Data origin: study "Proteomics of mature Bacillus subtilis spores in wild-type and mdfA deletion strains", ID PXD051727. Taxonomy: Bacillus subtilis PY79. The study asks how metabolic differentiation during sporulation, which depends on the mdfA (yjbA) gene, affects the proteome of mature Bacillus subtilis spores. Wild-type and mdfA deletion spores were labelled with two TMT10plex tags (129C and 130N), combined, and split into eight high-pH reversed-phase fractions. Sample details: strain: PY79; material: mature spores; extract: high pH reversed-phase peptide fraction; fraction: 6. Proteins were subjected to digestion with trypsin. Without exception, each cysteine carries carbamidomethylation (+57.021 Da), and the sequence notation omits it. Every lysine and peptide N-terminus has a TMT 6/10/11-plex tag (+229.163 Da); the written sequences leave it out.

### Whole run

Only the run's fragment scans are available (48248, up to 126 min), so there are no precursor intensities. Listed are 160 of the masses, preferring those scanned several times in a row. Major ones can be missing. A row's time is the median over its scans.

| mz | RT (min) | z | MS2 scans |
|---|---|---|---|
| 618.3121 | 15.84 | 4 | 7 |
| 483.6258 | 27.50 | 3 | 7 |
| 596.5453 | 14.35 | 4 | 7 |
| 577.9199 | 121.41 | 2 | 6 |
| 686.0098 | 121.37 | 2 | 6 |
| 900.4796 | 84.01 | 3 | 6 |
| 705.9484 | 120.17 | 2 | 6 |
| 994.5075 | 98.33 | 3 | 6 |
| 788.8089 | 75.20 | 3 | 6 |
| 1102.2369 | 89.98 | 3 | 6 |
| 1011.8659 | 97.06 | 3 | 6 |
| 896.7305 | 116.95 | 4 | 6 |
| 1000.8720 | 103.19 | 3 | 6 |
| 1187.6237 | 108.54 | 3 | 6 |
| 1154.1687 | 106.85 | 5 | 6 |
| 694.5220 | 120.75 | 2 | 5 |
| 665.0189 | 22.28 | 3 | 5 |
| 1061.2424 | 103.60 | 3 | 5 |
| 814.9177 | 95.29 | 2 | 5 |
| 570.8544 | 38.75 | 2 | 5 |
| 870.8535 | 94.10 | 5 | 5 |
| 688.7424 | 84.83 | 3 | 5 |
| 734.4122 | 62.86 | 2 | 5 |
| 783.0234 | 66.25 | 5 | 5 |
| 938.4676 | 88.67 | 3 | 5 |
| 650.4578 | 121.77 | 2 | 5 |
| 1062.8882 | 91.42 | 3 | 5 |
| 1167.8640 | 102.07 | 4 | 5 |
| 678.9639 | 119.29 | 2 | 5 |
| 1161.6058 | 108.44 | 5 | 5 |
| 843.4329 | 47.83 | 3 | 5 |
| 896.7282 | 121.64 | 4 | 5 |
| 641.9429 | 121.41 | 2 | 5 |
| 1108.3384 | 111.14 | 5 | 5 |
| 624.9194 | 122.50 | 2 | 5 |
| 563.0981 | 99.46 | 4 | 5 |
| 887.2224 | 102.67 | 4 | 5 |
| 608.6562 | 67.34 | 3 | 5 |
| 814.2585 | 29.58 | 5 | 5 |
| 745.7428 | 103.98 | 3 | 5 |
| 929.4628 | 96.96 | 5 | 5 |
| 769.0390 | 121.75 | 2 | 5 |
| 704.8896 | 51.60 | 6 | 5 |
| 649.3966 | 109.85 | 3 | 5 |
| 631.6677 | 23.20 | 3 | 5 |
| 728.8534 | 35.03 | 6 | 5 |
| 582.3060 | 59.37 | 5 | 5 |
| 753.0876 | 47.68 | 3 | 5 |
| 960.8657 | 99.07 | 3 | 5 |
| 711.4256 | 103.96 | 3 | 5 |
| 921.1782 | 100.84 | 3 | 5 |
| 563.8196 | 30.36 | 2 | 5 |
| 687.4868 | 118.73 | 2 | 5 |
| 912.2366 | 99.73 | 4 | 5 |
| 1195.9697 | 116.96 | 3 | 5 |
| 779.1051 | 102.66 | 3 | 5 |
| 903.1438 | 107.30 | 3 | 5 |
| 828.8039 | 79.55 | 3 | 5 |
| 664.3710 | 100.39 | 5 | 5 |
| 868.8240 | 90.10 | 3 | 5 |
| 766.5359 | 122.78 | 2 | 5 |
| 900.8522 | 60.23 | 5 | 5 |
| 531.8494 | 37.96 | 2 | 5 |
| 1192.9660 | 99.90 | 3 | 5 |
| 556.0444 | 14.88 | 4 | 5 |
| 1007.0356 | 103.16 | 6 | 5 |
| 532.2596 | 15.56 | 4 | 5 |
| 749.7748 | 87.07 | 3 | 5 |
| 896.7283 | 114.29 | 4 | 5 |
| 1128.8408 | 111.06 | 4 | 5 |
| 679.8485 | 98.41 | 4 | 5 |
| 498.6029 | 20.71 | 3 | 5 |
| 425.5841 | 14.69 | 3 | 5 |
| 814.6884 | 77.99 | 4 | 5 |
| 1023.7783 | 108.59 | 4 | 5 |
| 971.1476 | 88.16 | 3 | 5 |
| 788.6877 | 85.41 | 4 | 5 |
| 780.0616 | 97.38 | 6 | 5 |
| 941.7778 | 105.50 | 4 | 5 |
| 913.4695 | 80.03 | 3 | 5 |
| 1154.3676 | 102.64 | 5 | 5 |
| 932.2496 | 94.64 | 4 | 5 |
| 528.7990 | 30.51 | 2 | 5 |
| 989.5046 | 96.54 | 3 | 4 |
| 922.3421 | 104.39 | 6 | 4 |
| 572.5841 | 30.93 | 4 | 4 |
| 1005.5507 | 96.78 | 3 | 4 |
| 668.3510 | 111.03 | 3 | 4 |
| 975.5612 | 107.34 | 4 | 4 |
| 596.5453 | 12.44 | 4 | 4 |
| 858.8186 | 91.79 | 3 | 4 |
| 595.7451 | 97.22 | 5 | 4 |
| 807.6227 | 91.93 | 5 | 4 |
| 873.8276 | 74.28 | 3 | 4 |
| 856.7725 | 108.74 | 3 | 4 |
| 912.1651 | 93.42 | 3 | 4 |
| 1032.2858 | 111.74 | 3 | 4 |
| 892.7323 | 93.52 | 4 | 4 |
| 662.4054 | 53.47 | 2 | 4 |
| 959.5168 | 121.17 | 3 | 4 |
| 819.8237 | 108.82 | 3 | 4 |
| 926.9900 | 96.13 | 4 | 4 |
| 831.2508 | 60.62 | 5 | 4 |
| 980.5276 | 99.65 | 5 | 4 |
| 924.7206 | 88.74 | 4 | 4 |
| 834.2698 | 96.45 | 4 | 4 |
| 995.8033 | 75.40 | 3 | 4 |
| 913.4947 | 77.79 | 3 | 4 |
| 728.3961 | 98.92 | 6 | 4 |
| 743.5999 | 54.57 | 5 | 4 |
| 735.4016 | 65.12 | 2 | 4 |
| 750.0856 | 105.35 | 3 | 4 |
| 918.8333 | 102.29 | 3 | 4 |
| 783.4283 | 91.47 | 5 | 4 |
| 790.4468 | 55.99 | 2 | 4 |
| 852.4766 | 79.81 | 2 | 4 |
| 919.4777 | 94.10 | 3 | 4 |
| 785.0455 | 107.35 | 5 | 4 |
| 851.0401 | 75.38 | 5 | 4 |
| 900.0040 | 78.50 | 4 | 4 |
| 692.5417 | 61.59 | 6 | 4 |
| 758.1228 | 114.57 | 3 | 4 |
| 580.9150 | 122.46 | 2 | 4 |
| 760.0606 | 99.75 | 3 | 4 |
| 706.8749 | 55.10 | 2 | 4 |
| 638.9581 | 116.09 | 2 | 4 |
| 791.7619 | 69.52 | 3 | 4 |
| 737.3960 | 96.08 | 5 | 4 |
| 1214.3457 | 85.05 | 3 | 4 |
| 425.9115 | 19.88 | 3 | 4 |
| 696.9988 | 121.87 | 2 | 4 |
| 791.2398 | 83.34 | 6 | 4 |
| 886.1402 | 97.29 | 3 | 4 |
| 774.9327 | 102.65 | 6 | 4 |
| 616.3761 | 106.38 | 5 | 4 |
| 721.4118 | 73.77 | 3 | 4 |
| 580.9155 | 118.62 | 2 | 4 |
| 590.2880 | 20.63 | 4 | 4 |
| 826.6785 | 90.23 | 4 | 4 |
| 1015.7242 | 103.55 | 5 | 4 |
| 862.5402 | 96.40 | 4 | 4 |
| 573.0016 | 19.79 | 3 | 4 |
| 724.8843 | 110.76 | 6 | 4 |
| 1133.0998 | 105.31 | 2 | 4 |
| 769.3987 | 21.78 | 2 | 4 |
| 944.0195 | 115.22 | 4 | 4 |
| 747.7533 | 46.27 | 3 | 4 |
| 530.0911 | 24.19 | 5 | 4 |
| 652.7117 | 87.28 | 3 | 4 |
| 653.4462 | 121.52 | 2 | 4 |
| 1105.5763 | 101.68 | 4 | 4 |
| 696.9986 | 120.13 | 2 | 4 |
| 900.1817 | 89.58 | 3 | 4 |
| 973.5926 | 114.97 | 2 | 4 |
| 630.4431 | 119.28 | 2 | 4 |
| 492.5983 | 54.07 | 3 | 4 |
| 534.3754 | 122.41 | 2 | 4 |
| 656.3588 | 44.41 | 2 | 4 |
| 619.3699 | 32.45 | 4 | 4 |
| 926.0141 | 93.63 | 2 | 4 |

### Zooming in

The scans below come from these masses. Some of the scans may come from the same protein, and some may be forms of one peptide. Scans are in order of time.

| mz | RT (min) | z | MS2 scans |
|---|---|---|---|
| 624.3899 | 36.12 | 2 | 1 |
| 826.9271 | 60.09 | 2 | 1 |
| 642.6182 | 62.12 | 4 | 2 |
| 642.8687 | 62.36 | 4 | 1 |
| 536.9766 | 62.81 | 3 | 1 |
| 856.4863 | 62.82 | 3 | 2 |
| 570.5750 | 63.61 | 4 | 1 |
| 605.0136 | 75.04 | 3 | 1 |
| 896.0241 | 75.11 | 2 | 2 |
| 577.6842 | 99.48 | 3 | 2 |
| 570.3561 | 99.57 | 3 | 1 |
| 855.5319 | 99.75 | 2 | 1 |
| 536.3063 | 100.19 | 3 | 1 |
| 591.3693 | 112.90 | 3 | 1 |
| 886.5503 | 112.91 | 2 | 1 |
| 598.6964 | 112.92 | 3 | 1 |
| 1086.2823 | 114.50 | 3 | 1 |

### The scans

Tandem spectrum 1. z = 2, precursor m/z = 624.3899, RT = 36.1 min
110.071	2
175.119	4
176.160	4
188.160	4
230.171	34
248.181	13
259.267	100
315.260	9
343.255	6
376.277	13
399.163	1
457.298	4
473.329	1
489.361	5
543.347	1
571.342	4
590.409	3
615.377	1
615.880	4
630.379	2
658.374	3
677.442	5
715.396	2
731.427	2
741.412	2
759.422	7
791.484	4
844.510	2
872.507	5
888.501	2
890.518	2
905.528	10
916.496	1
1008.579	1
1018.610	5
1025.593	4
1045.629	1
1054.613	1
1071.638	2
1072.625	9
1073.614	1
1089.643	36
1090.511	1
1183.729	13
Peak labels: 376.277 y1 | 489.361 y2 | 590.409 y3 | 677.442 y4 | 791.484 y5 | 905.528 y6 | 343.255 b1 | 457.298 b2 | 571.342 b3 | 658.374 b4 | 759.422 b5 | 872.507 b6 | 888.501 y6-NH3 | 741.412 b5-H2O | 315.260 a1 | 543.347 a3 | 630.379 a4 | 731.427 a5 | 844.510 a6 | 615.880 p-NH3++ | 230.171 whole tag
Peptide call: INNSTIK, probability 99%
From: Ribose-phosphate pyrophosphokinase (prs, P14193)

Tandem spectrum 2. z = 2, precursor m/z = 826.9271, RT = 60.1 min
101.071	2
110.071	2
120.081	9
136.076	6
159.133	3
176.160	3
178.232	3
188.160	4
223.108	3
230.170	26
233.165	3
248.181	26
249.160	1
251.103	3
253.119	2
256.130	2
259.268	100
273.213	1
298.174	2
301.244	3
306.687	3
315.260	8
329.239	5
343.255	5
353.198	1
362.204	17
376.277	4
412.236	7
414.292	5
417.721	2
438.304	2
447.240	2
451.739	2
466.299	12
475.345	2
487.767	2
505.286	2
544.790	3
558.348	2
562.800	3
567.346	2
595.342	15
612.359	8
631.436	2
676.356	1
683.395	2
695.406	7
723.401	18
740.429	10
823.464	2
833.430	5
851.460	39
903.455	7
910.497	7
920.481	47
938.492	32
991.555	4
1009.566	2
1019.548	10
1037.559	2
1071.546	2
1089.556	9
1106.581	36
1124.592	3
Peak labels: 253.119 y2 | 329.239 b1 | 466.299 b2 | 595.342 b3 | 723.401 b4 | 851.460 b5 | 938.492 b6 | 1037.559 b7 | 1124.592 b8 | 562.800 b8++ | 920.481 b6-H2O | 1019.548 b7-H2O | 1106.581 b8-H2O | 301.244 a1 | 438.304 a2 | 567.346 a3 | 695.406 a4 | 823.464 a5 | 910.497 a6 | 1009.566 a7 | 223.108 internal-SY-CO | 251.103 internal-SY | 101.071 immonium Q | 110.071 immonium H | 120.081 immonium F | 136.076 immonium Y | 230.170 whole tag
Peptide call: VHEQQSVSYLFS, probability 99%
From: Ribose-phosphate pyrophosphokinase (prs, P14193)

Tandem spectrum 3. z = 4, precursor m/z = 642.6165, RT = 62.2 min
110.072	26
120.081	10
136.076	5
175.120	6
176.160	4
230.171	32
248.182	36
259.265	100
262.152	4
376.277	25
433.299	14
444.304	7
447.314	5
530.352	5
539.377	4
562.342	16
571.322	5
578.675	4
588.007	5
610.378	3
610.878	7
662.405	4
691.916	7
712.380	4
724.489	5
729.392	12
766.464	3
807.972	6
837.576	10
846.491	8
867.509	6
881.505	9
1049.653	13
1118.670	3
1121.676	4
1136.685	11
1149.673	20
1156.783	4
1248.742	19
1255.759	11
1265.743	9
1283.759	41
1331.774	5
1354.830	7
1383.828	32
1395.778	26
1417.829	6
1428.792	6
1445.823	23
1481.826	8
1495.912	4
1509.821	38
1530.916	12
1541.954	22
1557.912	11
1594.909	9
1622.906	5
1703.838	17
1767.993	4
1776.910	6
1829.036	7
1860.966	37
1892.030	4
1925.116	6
Peak labels: 376.277 y1 | 433.299 y2 | 562.342 y3 | 846.491 y6 | 1149.673 b8 | 1248.742 b9 | 1395.778 b10 | 1509.821 b11 | 1622.906 b12 | 1767.993 y15-CH4SO | 1331.774 b10-CH4SO | 1445.823 b11-CH4SO | 1829.036 b15-CH4SO | 1121.676 a8 | 1481.826 a11 | 1594.909 a12 | 230.171 whole tag
Peptide call: RPRPNVAEVM(+15.99)NIVGNIEGK, probability 99%
From: Ribose-phosphate pyrophosphokinase (prs, P14193)

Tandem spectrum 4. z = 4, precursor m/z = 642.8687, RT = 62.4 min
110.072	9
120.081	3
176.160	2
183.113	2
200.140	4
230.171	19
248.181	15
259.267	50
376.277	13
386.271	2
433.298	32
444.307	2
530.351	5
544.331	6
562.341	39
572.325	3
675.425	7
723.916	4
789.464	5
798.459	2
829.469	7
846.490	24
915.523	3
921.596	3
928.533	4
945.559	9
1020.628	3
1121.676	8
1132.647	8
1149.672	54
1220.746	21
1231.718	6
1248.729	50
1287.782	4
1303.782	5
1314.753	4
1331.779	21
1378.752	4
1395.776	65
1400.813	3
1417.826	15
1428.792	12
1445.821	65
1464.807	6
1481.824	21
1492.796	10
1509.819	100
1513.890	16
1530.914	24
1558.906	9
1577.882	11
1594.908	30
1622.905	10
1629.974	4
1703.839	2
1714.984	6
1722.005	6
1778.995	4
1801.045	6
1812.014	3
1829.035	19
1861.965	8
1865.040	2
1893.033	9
Peak labels: 376.277 y1 | 433.298 y2 | 562.341 y3 | 675.425 y4 | 789.464 y5 | 846.490 y6 | 945.559 y7 | 386.271 b1 | 1020.628 b7 | 1149.672 b8 | 1248.729 b9 | 1395.776 b10 | 1509.819 b11 | 1622.905 b12 | 1778.995 b14 | 1893.033 b15 | 544.331 y3-H2O | 829.469 y6-NH3 | 928.533 y7-NH3 | 1132.647 b8-NH3 | 1231.718 b9-NH3 | 1331.779 b10-CH4SO | 1378.752 b10-NH3 | 1445.821 b11-CH4SO | 1492.796 b11-NH3 | 1558.906 b12-CH4SO | 1714.984 b14-CH4SO | 1829.035 b15-CH4SO | 1121.676 a8 | 1220.746 a9 | 1481.824 a11 | 1594.908 a12 | 1865.040 a15 | 230.171 whole tag
Peptide call: RPRPNVAEVM(+15.99)NIVGNIEGK selected as M+1, probability 99%
From: Ribose-phosphate pyrophosphokinase (prs, P14193)

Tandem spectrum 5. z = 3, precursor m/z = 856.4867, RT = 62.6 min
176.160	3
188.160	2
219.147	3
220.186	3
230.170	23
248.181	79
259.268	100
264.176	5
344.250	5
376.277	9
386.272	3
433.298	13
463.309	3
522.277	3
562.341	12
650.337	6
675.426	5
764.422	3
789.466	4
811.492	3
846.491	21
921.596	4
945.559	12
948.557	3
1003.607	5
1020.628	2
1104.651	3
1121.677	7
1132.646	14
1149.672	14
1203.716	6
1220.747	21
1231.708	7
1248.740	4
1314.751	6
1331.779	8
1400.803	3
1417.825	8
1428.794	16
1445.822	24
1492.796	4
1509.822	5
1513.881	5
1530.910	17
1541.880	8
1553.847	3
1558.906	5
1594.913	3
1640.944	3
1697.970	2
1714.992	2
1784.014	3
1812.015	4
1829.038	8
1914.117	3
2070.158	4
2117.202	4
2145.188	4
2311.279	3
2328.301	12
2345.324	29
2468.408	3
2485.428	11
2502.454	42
The same neutral mass as scan 3, in a different charge state and at about the same time. The peaks in common include that scan's b8, b9, b11, y1, y2, y3 and y6.
Peak labels: 376.277 y1 | 433.298 y2 | 562.341 y3 | 675.426 y4 | 789.466 y5 | 846.491 y6 | 945.559 y7 | 386.272 b1 | 1020.628 b7 | 1149.672 b8 | 1248.740 b9 | 1509.822 b11 | 1003.607 b7-NH3 | 1132.646 b8-NH3 | 1231.708 b9-NH3 | 1331.779 b10-CH4SO | 1445.822 b11-CH4SO | 1492.796 b11-NH3 | 1558.906 b12-CH4SO | 1714.992 b14-CH4SO | 1829.038 b15-CH4SO | 1121.677 a8 | 1220.747 a9 | 230.170 whole tag
Peptide call: RPRPNVAEVM(+15.99)NIVGNIEGK, probability 99%
From: Ribose-phosphate pyrophosphokinase (prs, P14193)

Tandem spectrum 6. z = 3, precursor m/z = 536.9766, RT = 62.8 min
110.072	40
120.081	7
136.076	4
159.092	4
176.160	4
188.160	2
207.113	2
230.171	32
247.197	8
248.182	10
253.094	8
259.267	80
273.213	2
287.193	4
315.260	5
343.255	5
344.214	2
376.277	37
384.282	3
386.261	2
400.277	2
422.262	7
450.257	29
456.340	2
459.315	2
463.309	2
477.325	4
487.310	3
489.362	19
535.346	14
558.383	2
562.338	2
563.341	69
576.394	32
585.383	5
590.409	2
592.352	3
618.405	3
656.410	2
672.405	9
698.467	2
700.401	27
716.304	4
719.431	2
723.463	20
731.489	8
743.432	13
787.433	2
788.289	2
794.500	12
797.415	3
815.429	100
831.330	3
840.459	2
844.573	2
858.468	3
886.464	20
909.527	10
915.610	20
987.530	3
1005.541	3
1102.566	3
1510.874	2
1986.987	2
Peak labels: 376.277 y1 | 489.362 y2 | 576.394 y3 | 723.463 y4 | 794.500 y5 | 909.527 y6 | 287.193 b1 | 450.257 b2 | 563.341 b3 | 700.401 b4 | 815.429 b5 | 886.464 b6 | 558.383 y3-H2O | 797.415 b5-H2O | 1102.566 b8-H2O | 422.262 a2 | 535.346 a3 | 672.405 a4 | 787.433 a5 | 858.468 a6 | 253.094 internal-HD | 110.072 immonium H | 120.081 immonium F | 136.076 immonium Y | 230.171 whole tag
Peptide call: GYLHDAFSLK, probability 99%
From: 2-dehydro-3-deoxy-D-gluconate 5-dehydrogenase (kduD, P50842)

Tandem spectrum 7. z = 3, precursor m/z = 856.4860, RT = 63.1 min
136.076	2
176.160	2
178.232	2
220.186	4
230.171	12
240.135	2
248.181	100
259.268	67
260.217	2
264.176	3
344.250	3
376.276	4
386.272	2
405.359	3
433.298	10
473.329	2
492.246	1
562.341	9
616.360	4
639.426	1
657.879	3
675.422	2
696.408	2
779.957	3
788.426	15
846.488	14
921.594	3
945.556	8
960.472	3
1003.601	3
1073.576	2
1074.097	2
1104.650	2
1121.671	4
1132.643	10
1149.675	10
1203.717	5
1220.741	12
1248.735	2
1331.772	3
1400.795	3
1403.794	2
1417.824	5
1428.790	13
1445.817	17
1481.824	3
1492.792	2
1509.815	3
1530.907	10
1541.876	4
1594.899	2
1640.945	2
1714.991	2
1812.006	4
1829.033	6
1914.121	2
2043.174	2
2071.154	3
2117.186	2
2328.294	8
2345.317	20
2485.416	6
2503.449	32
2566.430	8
Same neutral mass as scan 3, in a different charge state. Recurring here: scan 3's b8, b9, b11, y1, y2, y3 and y6.
Peak labels: 376.276 y1 | 433.298 y2 | 562.341 y3 | 675.422 y4 | 846.488 y6 | 945.556 y7 | 386.272 b1 | 639.426 b3 | 1149.675 b8 | 1248.735 b9 | 1509.815 b11 | 1003.601 b7-NH3 | 1132.643 b8-NH3 | 616.360 b9-NH3++ | 1331.772 b10-CH4SO | 1445.817 b11-CH4SO | 1492.792 b11-NH3 | 1714.991 b14-CH4SO | 1829.033 b15-CH4SO | 2071.154 b17-CH4SO | 1121.671 a8 | 1220.741 a9 | 1481.824 a11 | 230.171 whole tag
Peptide call: RPRPNVAEVM(+15.99)NIVGNIEGK, probability 99%
From: Ribose-phosphate pyrophosphokinase (prs, P14193)

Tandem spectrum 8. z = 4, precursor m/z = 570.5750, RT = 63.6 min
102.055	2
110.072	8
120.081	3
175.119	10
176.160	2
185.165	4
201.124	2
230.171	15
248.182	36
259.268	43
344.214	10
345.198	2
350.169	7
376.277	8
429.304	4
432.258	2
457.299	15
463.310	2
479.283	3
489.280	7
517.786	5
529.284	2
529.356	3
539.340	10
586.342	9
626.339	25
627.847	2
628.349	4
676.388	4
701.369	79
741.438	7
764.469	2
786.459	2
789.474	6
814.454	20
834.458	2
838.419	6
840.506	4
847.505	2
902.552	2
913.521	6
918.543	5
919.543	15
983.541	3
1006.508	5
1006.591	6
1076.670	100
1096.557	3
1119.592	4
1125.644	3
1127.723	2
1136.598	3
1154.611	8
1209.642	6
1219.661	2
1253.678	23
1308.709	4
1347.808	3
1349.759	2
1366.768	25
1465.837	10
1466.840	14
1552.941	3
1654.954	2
Peak labels: 175.119 y1 | 626.339 y12++ | 344.214 b1 | 457.299 b2 | 586.342 b3 | 701.369 b4 | 814.454 b5 | 913.521 b6 | 429.304 a2 | 786.459 a5 | 102.055 immonium E | 110.072 immonium H | 230.171 whole tag
Peptide call: NLEDIVIVSPDHGGVTRAR selected as M+2, probability 85%; something else, probability 15%
From: Ribose-phosphate pyrophosphokinase (prs, P14193)

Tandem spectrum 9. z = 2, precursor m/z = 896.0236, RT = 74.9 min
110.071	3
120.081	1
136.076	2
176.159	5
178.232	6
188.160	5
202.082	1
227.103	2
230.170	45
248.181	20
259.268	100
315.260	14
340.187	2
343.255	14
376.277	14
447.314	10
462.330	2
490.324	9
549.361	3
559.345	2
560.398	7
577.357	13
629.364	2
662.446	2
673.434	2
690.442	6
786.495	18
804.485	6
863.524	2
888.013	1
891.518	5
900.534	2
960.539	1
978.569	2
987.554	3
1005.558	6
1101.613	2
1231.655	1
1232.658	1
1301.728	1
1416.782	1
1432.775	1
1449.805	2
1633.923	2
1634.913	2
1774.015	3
Peak labels: 376.277 y1 | 447.314 y2 | 560.398 y3 | 786.495 y5 | 900.534 y6 | 1101.613 y8 | 1301.728 y10 | 343.255 b1 | 490.324 b2 | 577.357 b3 | 690.442 b4 | 804.485 b5 | 891.518 b6 | 1005.558 b7 | 1231.655 b9 | 559.345 b3-H2O | 315.260 a1 | 462.330 a2 | 549.361 a3 | 662.446 a4 | 863.524 a6 | 340.187 internal-PEL | 120.081 immonium F | 230.170 whole tag | 1232.658 b9 iso1
Peptide call: IFSLNSNPELAK, probability 99%
From: Ribose-phosphate pyrophosphokinase (prs, P14193)

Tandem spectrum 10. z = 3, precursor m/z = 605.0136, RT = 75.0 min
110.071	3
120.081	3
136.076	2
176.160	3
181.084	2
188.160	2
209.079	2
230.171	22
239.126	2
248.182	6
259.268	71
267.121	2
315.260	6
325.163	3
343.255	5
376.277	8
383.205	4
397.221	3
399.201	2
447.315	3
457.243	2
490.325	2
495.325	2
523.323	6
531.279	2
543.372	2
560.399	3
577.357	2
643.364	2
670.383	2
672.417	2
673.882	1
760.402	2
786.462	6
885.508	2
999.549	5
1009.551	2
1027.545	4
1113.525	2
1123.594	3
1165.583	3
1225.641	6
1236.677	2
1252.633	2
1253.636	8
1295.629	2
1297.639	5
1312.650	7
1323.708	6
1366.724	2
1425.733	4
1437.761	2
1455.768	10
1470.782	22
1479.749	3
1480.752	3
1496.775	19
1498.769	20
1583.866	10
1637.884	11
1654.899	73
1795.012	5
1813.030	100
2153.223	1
Relative to scan 9, the neutral mass is about 21.99 Da heavier. Recurring here: scan 9's b1, b2, b3, y1, y2 and y3. Shifted by that mass: that scan's b9 to 1253.636, y8 to 1123.594, y10 to 1323.708.
Peak labels: 376.277 y1 | 447.315 y2 | 560.399 y3 | 1009.551 y7 | 1123.594 y8 | 1236.677 y9 | 1323.708 y10 | 1470.782 y11 | 343.255 b1 | 490.325 b2 | 577.357 b3 | 1253.636 b9 | 1366.724 b10 | 1437.761 b11 | 543.372 y3-NH3 | 315.260 a1 | 1225.641 a9 | 1813.030 p | 120.081 immonium F | 230.171 whole tag
Peptide call: IFSLNSNPELAK with a sodium ion in place of a proton (+21.982 Da); the site is not settled, probability 90%
From: Ribose-phosphate pyrophosphokinase (prs, P14193)

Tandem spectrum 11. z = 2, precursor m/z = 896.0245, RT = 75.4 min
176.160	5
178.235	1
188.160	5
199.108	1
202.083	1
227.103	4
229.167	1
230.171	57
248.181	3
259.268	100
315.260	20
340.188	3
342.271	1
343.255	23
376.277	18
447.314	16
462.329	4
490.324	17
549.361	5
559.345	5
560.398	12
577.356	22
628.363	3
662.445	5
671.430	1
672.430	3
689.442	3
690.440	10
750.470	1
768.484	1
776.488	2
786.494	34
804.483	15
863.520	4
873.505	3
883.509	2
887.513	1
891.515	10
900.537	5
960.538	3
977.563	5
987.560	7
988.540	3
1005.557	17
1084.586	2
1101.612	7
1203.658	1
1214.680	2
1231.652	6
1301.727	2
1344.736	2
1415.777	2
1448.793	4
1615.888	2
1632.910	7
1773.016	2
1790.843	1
Same precursor as scan 9. The peaks in common include scan 9's b9, y1, y2, y3, y5, y6, y8 and y10.
Peak labels: 376.277 y1 | 447.314 y2 | 560.398 y3 | 689.442 y4 | 786.494 y5 | 900.537 y6 | 987.560 y7 | 1101.612 y8 | 1301.727 y10 | 1448.793 y11 | 343.255 b1 | 490.324 b2 | 577.356 b3 | 690.440 b4 | 804.483 b5 | 891.515 b6 | 1005.557 b7 | 1231.652 b9 | 1344.736 b10 | 1415.777 b11 | 671.430 y4-H2O | 768.484 y5-H2O | 883.509 y6-NH3 | 559.345 b3-H2O | 672.430 b4-H2O | 873.505 b6-H2O | 988.540 b7-NH3 | 315.260 a1 | 462.329 a2 | 549.361 a3 | 662.445 a4 | 776.488 a5 | 863.520 a6 | 977.563 a7 | 1203.658 a9 | 887.513 p-NH3++ | 199.108 internal-PE-CO | 202.083 internal-NS | 227.103 internal-PE | 340.188 internal-PEL | 230.171 whole tag
Peptide call: IFSLNSNPELAK, probability 99%
From: Ribose-phosphate pyrophosphokinase (prs, P14193)

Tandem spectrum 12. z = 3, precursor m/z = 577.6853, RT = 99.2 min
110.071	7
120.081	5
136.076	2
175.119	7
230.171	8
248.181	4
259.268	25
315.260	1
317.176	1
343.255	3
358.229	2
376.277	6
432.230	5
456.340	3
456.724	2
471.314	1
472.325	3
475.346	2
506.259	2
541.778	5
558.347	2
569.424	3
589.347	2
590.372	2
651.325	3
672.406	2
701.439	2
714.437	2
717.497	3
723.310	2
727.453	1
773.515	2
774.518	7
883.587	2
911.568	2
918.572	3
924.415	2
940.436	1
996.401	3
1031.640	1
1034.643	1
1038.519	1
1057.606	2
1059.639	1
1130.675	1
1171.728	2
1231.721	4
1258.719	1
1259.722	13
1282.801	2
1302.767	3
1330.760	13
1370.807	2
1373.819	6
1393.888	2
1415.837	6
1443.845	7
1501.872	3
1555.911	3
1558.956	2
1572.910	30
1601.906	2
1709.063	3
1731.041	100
Peak labels: no ion series assigned
Peptide call: none found

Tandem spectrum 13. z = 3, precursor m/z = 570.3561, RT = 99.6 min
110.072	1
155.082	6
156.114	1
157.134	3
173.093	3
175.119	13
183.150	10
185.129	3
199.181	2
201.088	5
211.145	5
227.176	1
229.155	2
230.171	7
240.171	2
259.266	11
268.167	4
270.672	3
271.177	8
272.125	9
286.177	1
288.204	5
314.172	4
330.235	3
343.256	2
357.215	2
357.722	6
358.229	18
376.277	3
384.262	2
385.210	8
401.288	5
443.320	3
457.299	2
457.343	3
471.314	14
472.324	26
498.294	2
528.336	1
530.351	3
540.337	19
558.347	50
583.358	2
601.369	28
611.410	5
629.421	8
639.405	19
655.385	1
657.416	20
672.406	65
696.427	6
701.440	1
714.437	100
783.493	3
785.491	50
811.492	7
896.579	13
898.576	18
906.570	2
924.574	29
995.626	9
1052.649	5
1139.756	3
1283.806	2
Peak labels: 175.119 y1 | 288.204 y2 | 401.288 y3 | 472.324 y4 | 601.369 y5 | 672.406 y6 | 785.491 y7 | 898.576 y8 | 995.626 y9 | 1052.649 y10 | 358.229 b1 | 471.314 b2 | 558.347 b3 | 657.416 b4 | 714.437 b5 | 811.492 b6 | 924.574 b7 | 271.177 y2-NH3 | 384.262 y3-NH3 | 583.358 y5-H2O | 655.385 y6-NH3 | 540.337 b3-H2O | 639.405 b4-H2O | 696.427 b5-H2O | 906.570 b7-H2O | 330.235 a1 | 443.320 a2 | 530.351 a3 | 629.421 a4 | 783.493 a6 | 896.579 a7 | 155.082 internal-GP | 157.134 internal-LA-CO | 173.093 internal-AE-CO | 183.150 internal-PL-CO | 185.129 internal-LA | 199.181 internal-LL-CO | 201.088 internal-AE | 211.145 internal-PL | 227.176 internal-LL | 268.167 internal-GPL | 272.125 internal-AEA | 314.172 internal-LAE | 357.215 internal-LSVG | 385.210 internal-LAEA | 230.171 whole tag
Peptide call: QLSVGPLLAEAIIR, probability 99%
From: Ribose-phosphate pyrophosphokinase (prs, P14193)

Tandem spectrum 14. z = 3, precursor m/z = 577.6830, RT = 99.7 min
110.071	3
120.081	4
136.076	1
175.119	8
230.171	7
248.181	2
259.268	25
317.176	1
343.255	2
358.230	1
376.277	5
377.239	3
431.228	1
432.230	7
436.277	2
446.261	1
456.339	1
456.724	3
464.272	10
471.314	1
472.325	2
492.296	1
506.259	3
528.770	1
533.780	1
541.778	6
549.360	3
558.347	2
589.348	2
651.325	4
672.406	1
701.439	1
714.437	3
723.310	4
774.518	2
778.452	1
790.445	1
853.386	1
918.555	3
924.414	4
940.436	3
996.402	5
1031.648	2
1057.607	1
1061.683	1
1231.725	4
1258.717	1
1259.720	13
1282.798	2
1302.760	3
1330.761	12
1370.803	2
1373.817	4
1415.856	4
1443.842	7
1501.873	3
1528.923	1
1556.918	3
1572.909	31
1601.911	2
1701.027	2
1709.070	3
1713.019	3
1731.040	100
Relative to scan 13, the neutral mass is about 21.98 Da heavier. Shared peaks include that scan's b1, b2, b3, b5, y1 and y4.
Peak labels: 175.119 y1 | 472.325 y4 | 1373.817 y13 | 358.230 b1 | 471.314 b2 | 558.347 b3 | 714.437 b5 | 1259.720 b10 | 1330.761 b11 | 1443.842 b12 | 1556.918 b13 | 790.445 y7-NH3 | 1057.607 y10-NH3 | 1231.725 a10 | 1302.760 a11 | 1415.856 a12 | 1528.923 a13 | 1731.040 p | 230.171 whole tag
Peptide call: QLSVGPLLAEAIIR with a sodium ion in place of a proton (+21.982 Da); the site is not settled, probability 90%
From: Ribose-phosphate pyrophosphokinase (prs, P14193)

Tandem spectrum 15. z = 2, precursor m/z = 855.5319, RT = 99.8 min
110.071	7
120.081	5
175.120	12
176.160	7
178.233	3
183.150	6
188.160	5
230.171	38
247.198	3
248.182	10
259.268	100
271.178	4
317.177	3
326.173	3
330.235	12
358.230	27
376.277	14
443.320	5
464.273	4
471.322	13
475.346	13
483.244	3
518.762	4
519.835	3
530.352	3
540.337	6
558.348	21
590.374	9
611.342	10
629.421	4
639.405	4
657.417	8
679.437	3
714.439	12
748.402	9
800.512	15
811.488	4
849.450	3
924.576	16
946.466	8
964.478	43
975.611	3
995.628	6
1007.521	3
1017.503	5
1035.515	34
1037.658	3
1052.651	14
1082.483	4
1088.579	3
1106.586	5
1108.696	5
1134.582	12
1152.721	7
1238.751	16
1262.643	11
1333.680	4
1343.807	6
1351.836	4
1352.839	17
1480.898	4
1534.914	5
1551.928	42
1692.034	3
Peak labels: 175.120 y1 | 995.628 y9 | 1052.651 y10 | 1238.751 y12 | 1351.836 y13 | 358.230 b1 | 558.348 b3 | 657.417 b4 | 714.439 b5 | 811.488 b6 | 924.576 b7 | 1037.658 b8 | 1108.696 b9 | 271.178 y2-NH3 | 540.337 b3-H2O | 639.405 b4-H2O | 330.235 a1 | 443.320 a2 | 530.352 a3 | 629.421 a4 | 230.171 whole tag | 1352.839 y13 iso1
Peptide call: QLSVGPLLAEAIIR selected as M+1, probability 99%
From: Ribose-phosphate pyrophosphokinase (prs, P14193)

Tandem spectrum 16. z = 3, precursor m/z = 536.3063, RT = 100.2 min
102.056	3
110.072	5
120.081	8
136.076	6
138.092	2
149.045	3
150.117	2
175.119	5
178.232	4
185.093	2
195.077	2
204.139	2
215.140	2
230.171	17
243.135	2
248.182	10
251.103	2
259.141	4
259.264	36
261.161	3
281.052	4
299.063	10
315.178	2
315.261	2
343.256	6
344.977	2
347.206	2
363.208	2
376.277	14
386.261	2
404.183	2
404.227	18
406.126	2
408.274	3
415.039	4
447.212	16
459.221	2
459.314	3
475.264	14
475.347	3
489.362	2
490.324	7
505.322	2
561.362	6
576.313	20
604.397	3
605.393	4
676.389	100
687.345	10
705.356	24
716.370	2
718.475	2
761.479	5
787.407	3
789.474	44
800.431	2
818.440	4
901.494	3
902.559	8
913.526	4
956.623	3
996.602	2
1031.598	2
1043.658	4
Peak labels: 175.119 y1 | 347.206 y3 | 404.227 y4 | 475.264 y5 | 576.313 y6 | 705.356 y7 | 818.440 y8 | 343.256 b1 | 490.324 b2 | 561.362 b3 | 676.389 b4 | 789.474 b5 | 902.559 b6 | 1031.598 b7 | 259.141 y2-NH3 | 687.345 y7-H2O | 800.431 y8-H2O | 315.261 a1 | 761.479 a5 | 215.140 internal-LE-CO | 243.135 internal-LE | 102.056 immonium E | 120.081 immonium F | 230.171 whole tag
Peptide call: LFAN(+0.98)LLETAGATR, probability 99%
From: Ribose-phosphate pyrophosphokinase (prs, P14193)

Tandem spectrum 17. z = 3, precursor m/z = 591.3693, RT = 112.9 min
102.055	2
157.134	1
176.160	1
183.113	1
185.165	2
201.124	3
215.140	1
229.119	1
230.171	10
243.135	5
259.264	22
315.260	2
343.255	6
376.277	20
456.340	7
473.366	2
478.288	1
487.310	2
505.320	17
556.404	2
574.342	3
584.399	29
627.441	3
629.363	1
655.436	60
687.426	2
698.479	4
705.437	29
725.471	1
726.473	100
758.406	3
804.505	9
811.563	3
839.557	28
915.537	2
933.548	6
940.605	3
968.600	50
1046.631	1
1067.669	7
Peak labels: 376.277 y1 | 505.320 y2 | 705.437 y4 | 804.505 y5 | 933.548 y6 | 1046.631 y7 | 343.255 b1 | 456.340 b2 | 584.399 b3 | 655.436 b4 | 726.473 b5 | 839.557 b6 | 968.600 b7 | 1067.669 b8 | 487.310 y2-H2O | 574.342 y3-H2O | 687.426 y4-H2O | 915.537 y6-H2O | 315.260 a1 | 556.404 a3 | 627.441 a4 | 698.479 a5 | 811.563 a6 | 940.605 a7 | 183.113 internal-IS-H2O | 201.124 internal-IS | 215.140 internal-IE-CO | 229.119 internal-EV | 243.135 internal-IE | 102.055 immonium E | 230.171 whole tag
Peptide call: ILQAAIEVISEK, probability 99%
From: Uncharacterized HTH-type transcriptional regulator YvdT (yvdT, O07001)

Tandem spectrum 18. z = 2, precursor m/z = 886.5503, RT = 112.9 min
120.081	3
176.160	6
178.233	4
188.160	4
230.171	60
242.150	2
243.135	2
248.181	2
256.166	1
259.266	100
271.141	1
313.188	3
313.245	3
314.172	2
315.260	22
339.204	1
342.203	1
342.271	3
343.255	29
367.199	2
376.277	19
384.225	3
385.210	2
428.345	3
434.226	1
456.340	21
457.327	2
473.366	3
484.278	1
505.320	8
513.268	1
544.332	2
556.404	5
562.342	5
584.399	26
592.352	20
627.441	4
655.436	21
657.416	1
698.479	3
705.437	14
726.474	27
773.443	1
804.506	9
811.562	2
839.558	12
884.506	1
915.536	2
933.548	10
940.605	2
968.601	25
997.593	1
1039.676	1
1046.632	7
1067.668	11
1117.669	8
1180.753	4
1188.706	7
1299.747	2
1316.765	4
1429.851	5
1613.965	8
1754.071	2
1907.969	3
Same neutral mass as scan 17, at another charge and at about the same time. Shared peaks include that scan's b7, b8, y1, y2, y4, y5, y6 and y7.
Peak labels: 376.277 y1 | 505.320 y2 | 592.352 y3 | 705.437 y4 | 804.506 y5 | 933.548 y6 | 1046.632 y7 | 1117.669 y8 | 1188.706 y9 | 1316.765 y10 | 1429.851 y11 | 343.255 b1 | 456.340 b2 | 584.399 b3 | 655.436 b4 | 726.474 b5 | 839.558 b6 | 968.601 b7 | 1067.668 b8 | 1180.753 b9 | 915.536 y6-H2O | 1299.747 y10-NH3 | 315.260 a1 | 428.345 a2 | 556.404 a3 | 627.441 a4 | 698.479 a5 | 811.562 a6 | 940.605 a7 | 1039.676 a8 | 242.150 internal-LQ | 243.135 internal-IE | 256.166 internal-AAI | 271.141 internal-QAA | 313.188 internal-LQA | 314.172 internal-AIE | 342.203 internal-IEV | 384.225 internal-LQAA | 385.210 internal-AAIE | 230.171 whole tag
Peptide call: ILQAAIEVISEK, probability 99%
From: Uncharacterized HTH-type transcriptional regulator YvdT (yvdT, O07001)

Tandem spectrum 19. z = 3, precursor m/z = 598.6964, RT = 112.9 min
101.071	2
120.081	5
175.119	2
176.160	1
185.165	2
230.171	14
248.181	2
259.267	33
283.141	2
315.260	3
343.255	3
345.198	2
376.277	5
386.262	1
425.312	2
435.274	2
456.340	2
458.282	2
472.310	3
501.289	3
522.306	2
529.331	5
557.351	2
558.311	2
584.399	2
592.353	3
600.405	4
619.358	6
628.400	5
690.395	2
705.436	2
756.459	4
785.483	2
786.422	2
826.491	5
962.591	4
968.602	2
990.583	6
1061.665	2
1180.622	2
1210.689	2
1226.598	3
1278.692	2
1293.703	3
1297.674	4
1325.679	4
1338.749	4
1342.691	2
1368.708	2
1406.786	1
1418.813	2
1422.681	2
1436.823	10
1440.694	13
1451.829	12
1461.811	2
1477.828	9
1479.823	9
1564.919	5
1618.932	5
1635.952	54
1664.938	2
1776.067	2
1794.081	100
Peak labels: 376.277 y1 | 592.353 y3 | 705.436 y4 | 1210.689 y9 | 1338.749 y10 | 1451.829 y11 | 343.255 b1 | 456.340 b2 | 584.399 b3 | 990.583 b7 | 1418.813 b11 | 315.260 a1 | 962.591 a7 | 1794.081 p | 101.071 immonium Q | 230.171 whole tag
Peptide call: ILQAAIEVISEK plus a sodium ion in place of a proton (+21.982 Da), site not determined, probability 40%; something else, probability 60%
From: Uncharacterized HTH-type transcriptional regulator YvdT (yvdT, O07001), if the peptide is right

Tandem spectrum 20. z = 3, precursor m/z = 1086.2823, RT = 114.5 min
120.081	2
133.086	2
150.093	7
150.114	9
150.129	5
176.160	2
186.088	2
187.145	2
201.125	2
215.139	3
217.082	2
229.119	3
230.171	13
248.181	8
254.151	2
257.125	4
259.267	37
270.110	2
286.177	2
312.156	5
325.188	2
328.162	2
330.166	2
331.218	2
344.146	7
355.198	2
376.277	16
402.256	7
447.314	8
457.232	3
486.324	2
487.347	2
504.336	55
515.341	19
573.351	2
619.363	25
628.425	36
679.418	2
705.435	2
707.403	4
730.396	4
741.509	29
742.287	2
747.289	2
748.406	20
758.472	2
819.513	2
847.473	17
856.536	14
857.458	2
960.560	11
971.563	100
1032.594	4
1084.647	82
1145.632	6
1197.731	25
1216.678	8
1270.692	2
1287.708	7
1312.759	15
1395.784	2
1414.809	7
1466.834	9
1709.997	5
Peak labels: 376.277 y1 | 447.314 y2 | 504.336 y3 | 619.363 y4 | 748.406 y5 | 847.473 y6 | 960.560 y7 | 1145.632 y9 | 1216.678 y10 | 1287.708 y11 | 331.218 b1 | 402.256 b2 | 515.341 b3 | 628.425 b4 | 741.509 b5 | 856.536 b6 | 971.563 b7 | 1084.647 b8 | 1197.731 b9 | 1312.759 b10 | 486.324 y3-H2O | 730.396 y5-H2O | 1270.692 y11-NH3 | 1466.834 b12-H2O | 487.347 a3 | 186.088 internal-AN | 187.145 internal-TI-CO | 201.125 internal-ID-CO | 215.139 internal-TI | 217.082 internal-DT | 229.119 internal-ID | 257.125 internal-AAN | 286.177 internal-TLA | 312.156 internal-IDT-H2O | 328.162 internal-AANA | 330.166 internal-IDT | 344.146 internal-IDD | 457.232 internal-LIDD | 230.171 whole tag
Peptide call: TAILIDDIIDTAGTITLAANALVEN(+0.98)GAK, probability 99%
From: Ribose-phosphate pyrophosphokinase (prs, P14193)

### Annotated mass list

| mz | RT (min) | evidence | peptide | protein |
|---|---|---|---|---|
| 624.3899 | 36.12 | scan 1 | INNSTIK | prs |
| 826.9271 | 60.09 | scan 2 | VHEQQSVSYLFS | prs |
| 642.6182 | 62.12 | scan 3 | RPRPNVAEVM(+15.99)NIVGNIEGK | prs |
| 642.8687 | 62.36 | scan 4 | RPRPNVAEVM(+15.99)NIVGNIEGK selected as M+1 | prs |
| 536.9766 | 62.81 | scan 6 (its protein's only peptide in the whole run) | GYLHDAFSLK | kduD (rests on one peptide) |
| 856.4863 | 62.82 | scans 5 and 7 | RPRPNVAEVM(+15.99)NIVGNIEGK | prs |
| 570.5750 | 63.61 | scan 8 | NLEDIVIVSPDHGGVTRAR selected as M+2 | prs |
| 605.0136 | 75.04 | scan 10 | IFSLNSNPELAK plus a sodium ion in place of a proton (+21.982 Da), site not determined | prs |
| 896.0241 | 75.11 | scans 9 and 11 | IFSLNSNPELAK | prs |
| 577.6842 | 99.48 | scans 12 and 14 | QLSVGPLLAEAIIR with a sodium ion in place of a proton (+21.982 Da) (unlocalised) | prs |
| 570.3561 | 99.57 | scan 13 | QLSVGPLLAEAIIR | prs |
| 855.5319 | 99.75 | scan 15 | QLSVGPLLAEAIIR selected as M+1 | prs |
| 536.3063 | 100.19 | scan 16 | LFAN(+0.98)LLETAGATR | prs |
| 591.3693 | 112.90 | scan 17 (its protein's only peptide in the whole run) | ILQAAIEVISEK | yvdT (rests on one peptide) |
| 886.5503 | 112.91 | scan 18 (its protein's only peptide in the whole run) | ILQAAIEVISEK | yvdT (rests on one peptide) |
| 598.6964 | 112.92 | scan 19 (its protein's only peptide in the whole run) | ILQAAIEVISEK and a sodium ion in place of a proton (+21.982 Da), position not fixed by the fragments (only a guess) | yvdT, if the peptide is right (rests on one peptide) |
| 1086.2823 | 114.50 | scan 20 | TAILIDDIIDTAGTITLAANALVEN(+0.98)GAK | prs |

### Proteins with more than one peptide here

- Scans 1, 2, 3, 4, 5, 7, 8, 9, 10, 11, 13, 14, 15, 16 and 20: 8 peptides of Ribose-phosphate pyrophosphokinase (prs, P14193). These scans cover residues 12-23, 117-129, 165-183, 200-246, 265-271 and 292-317 of its 317 residues.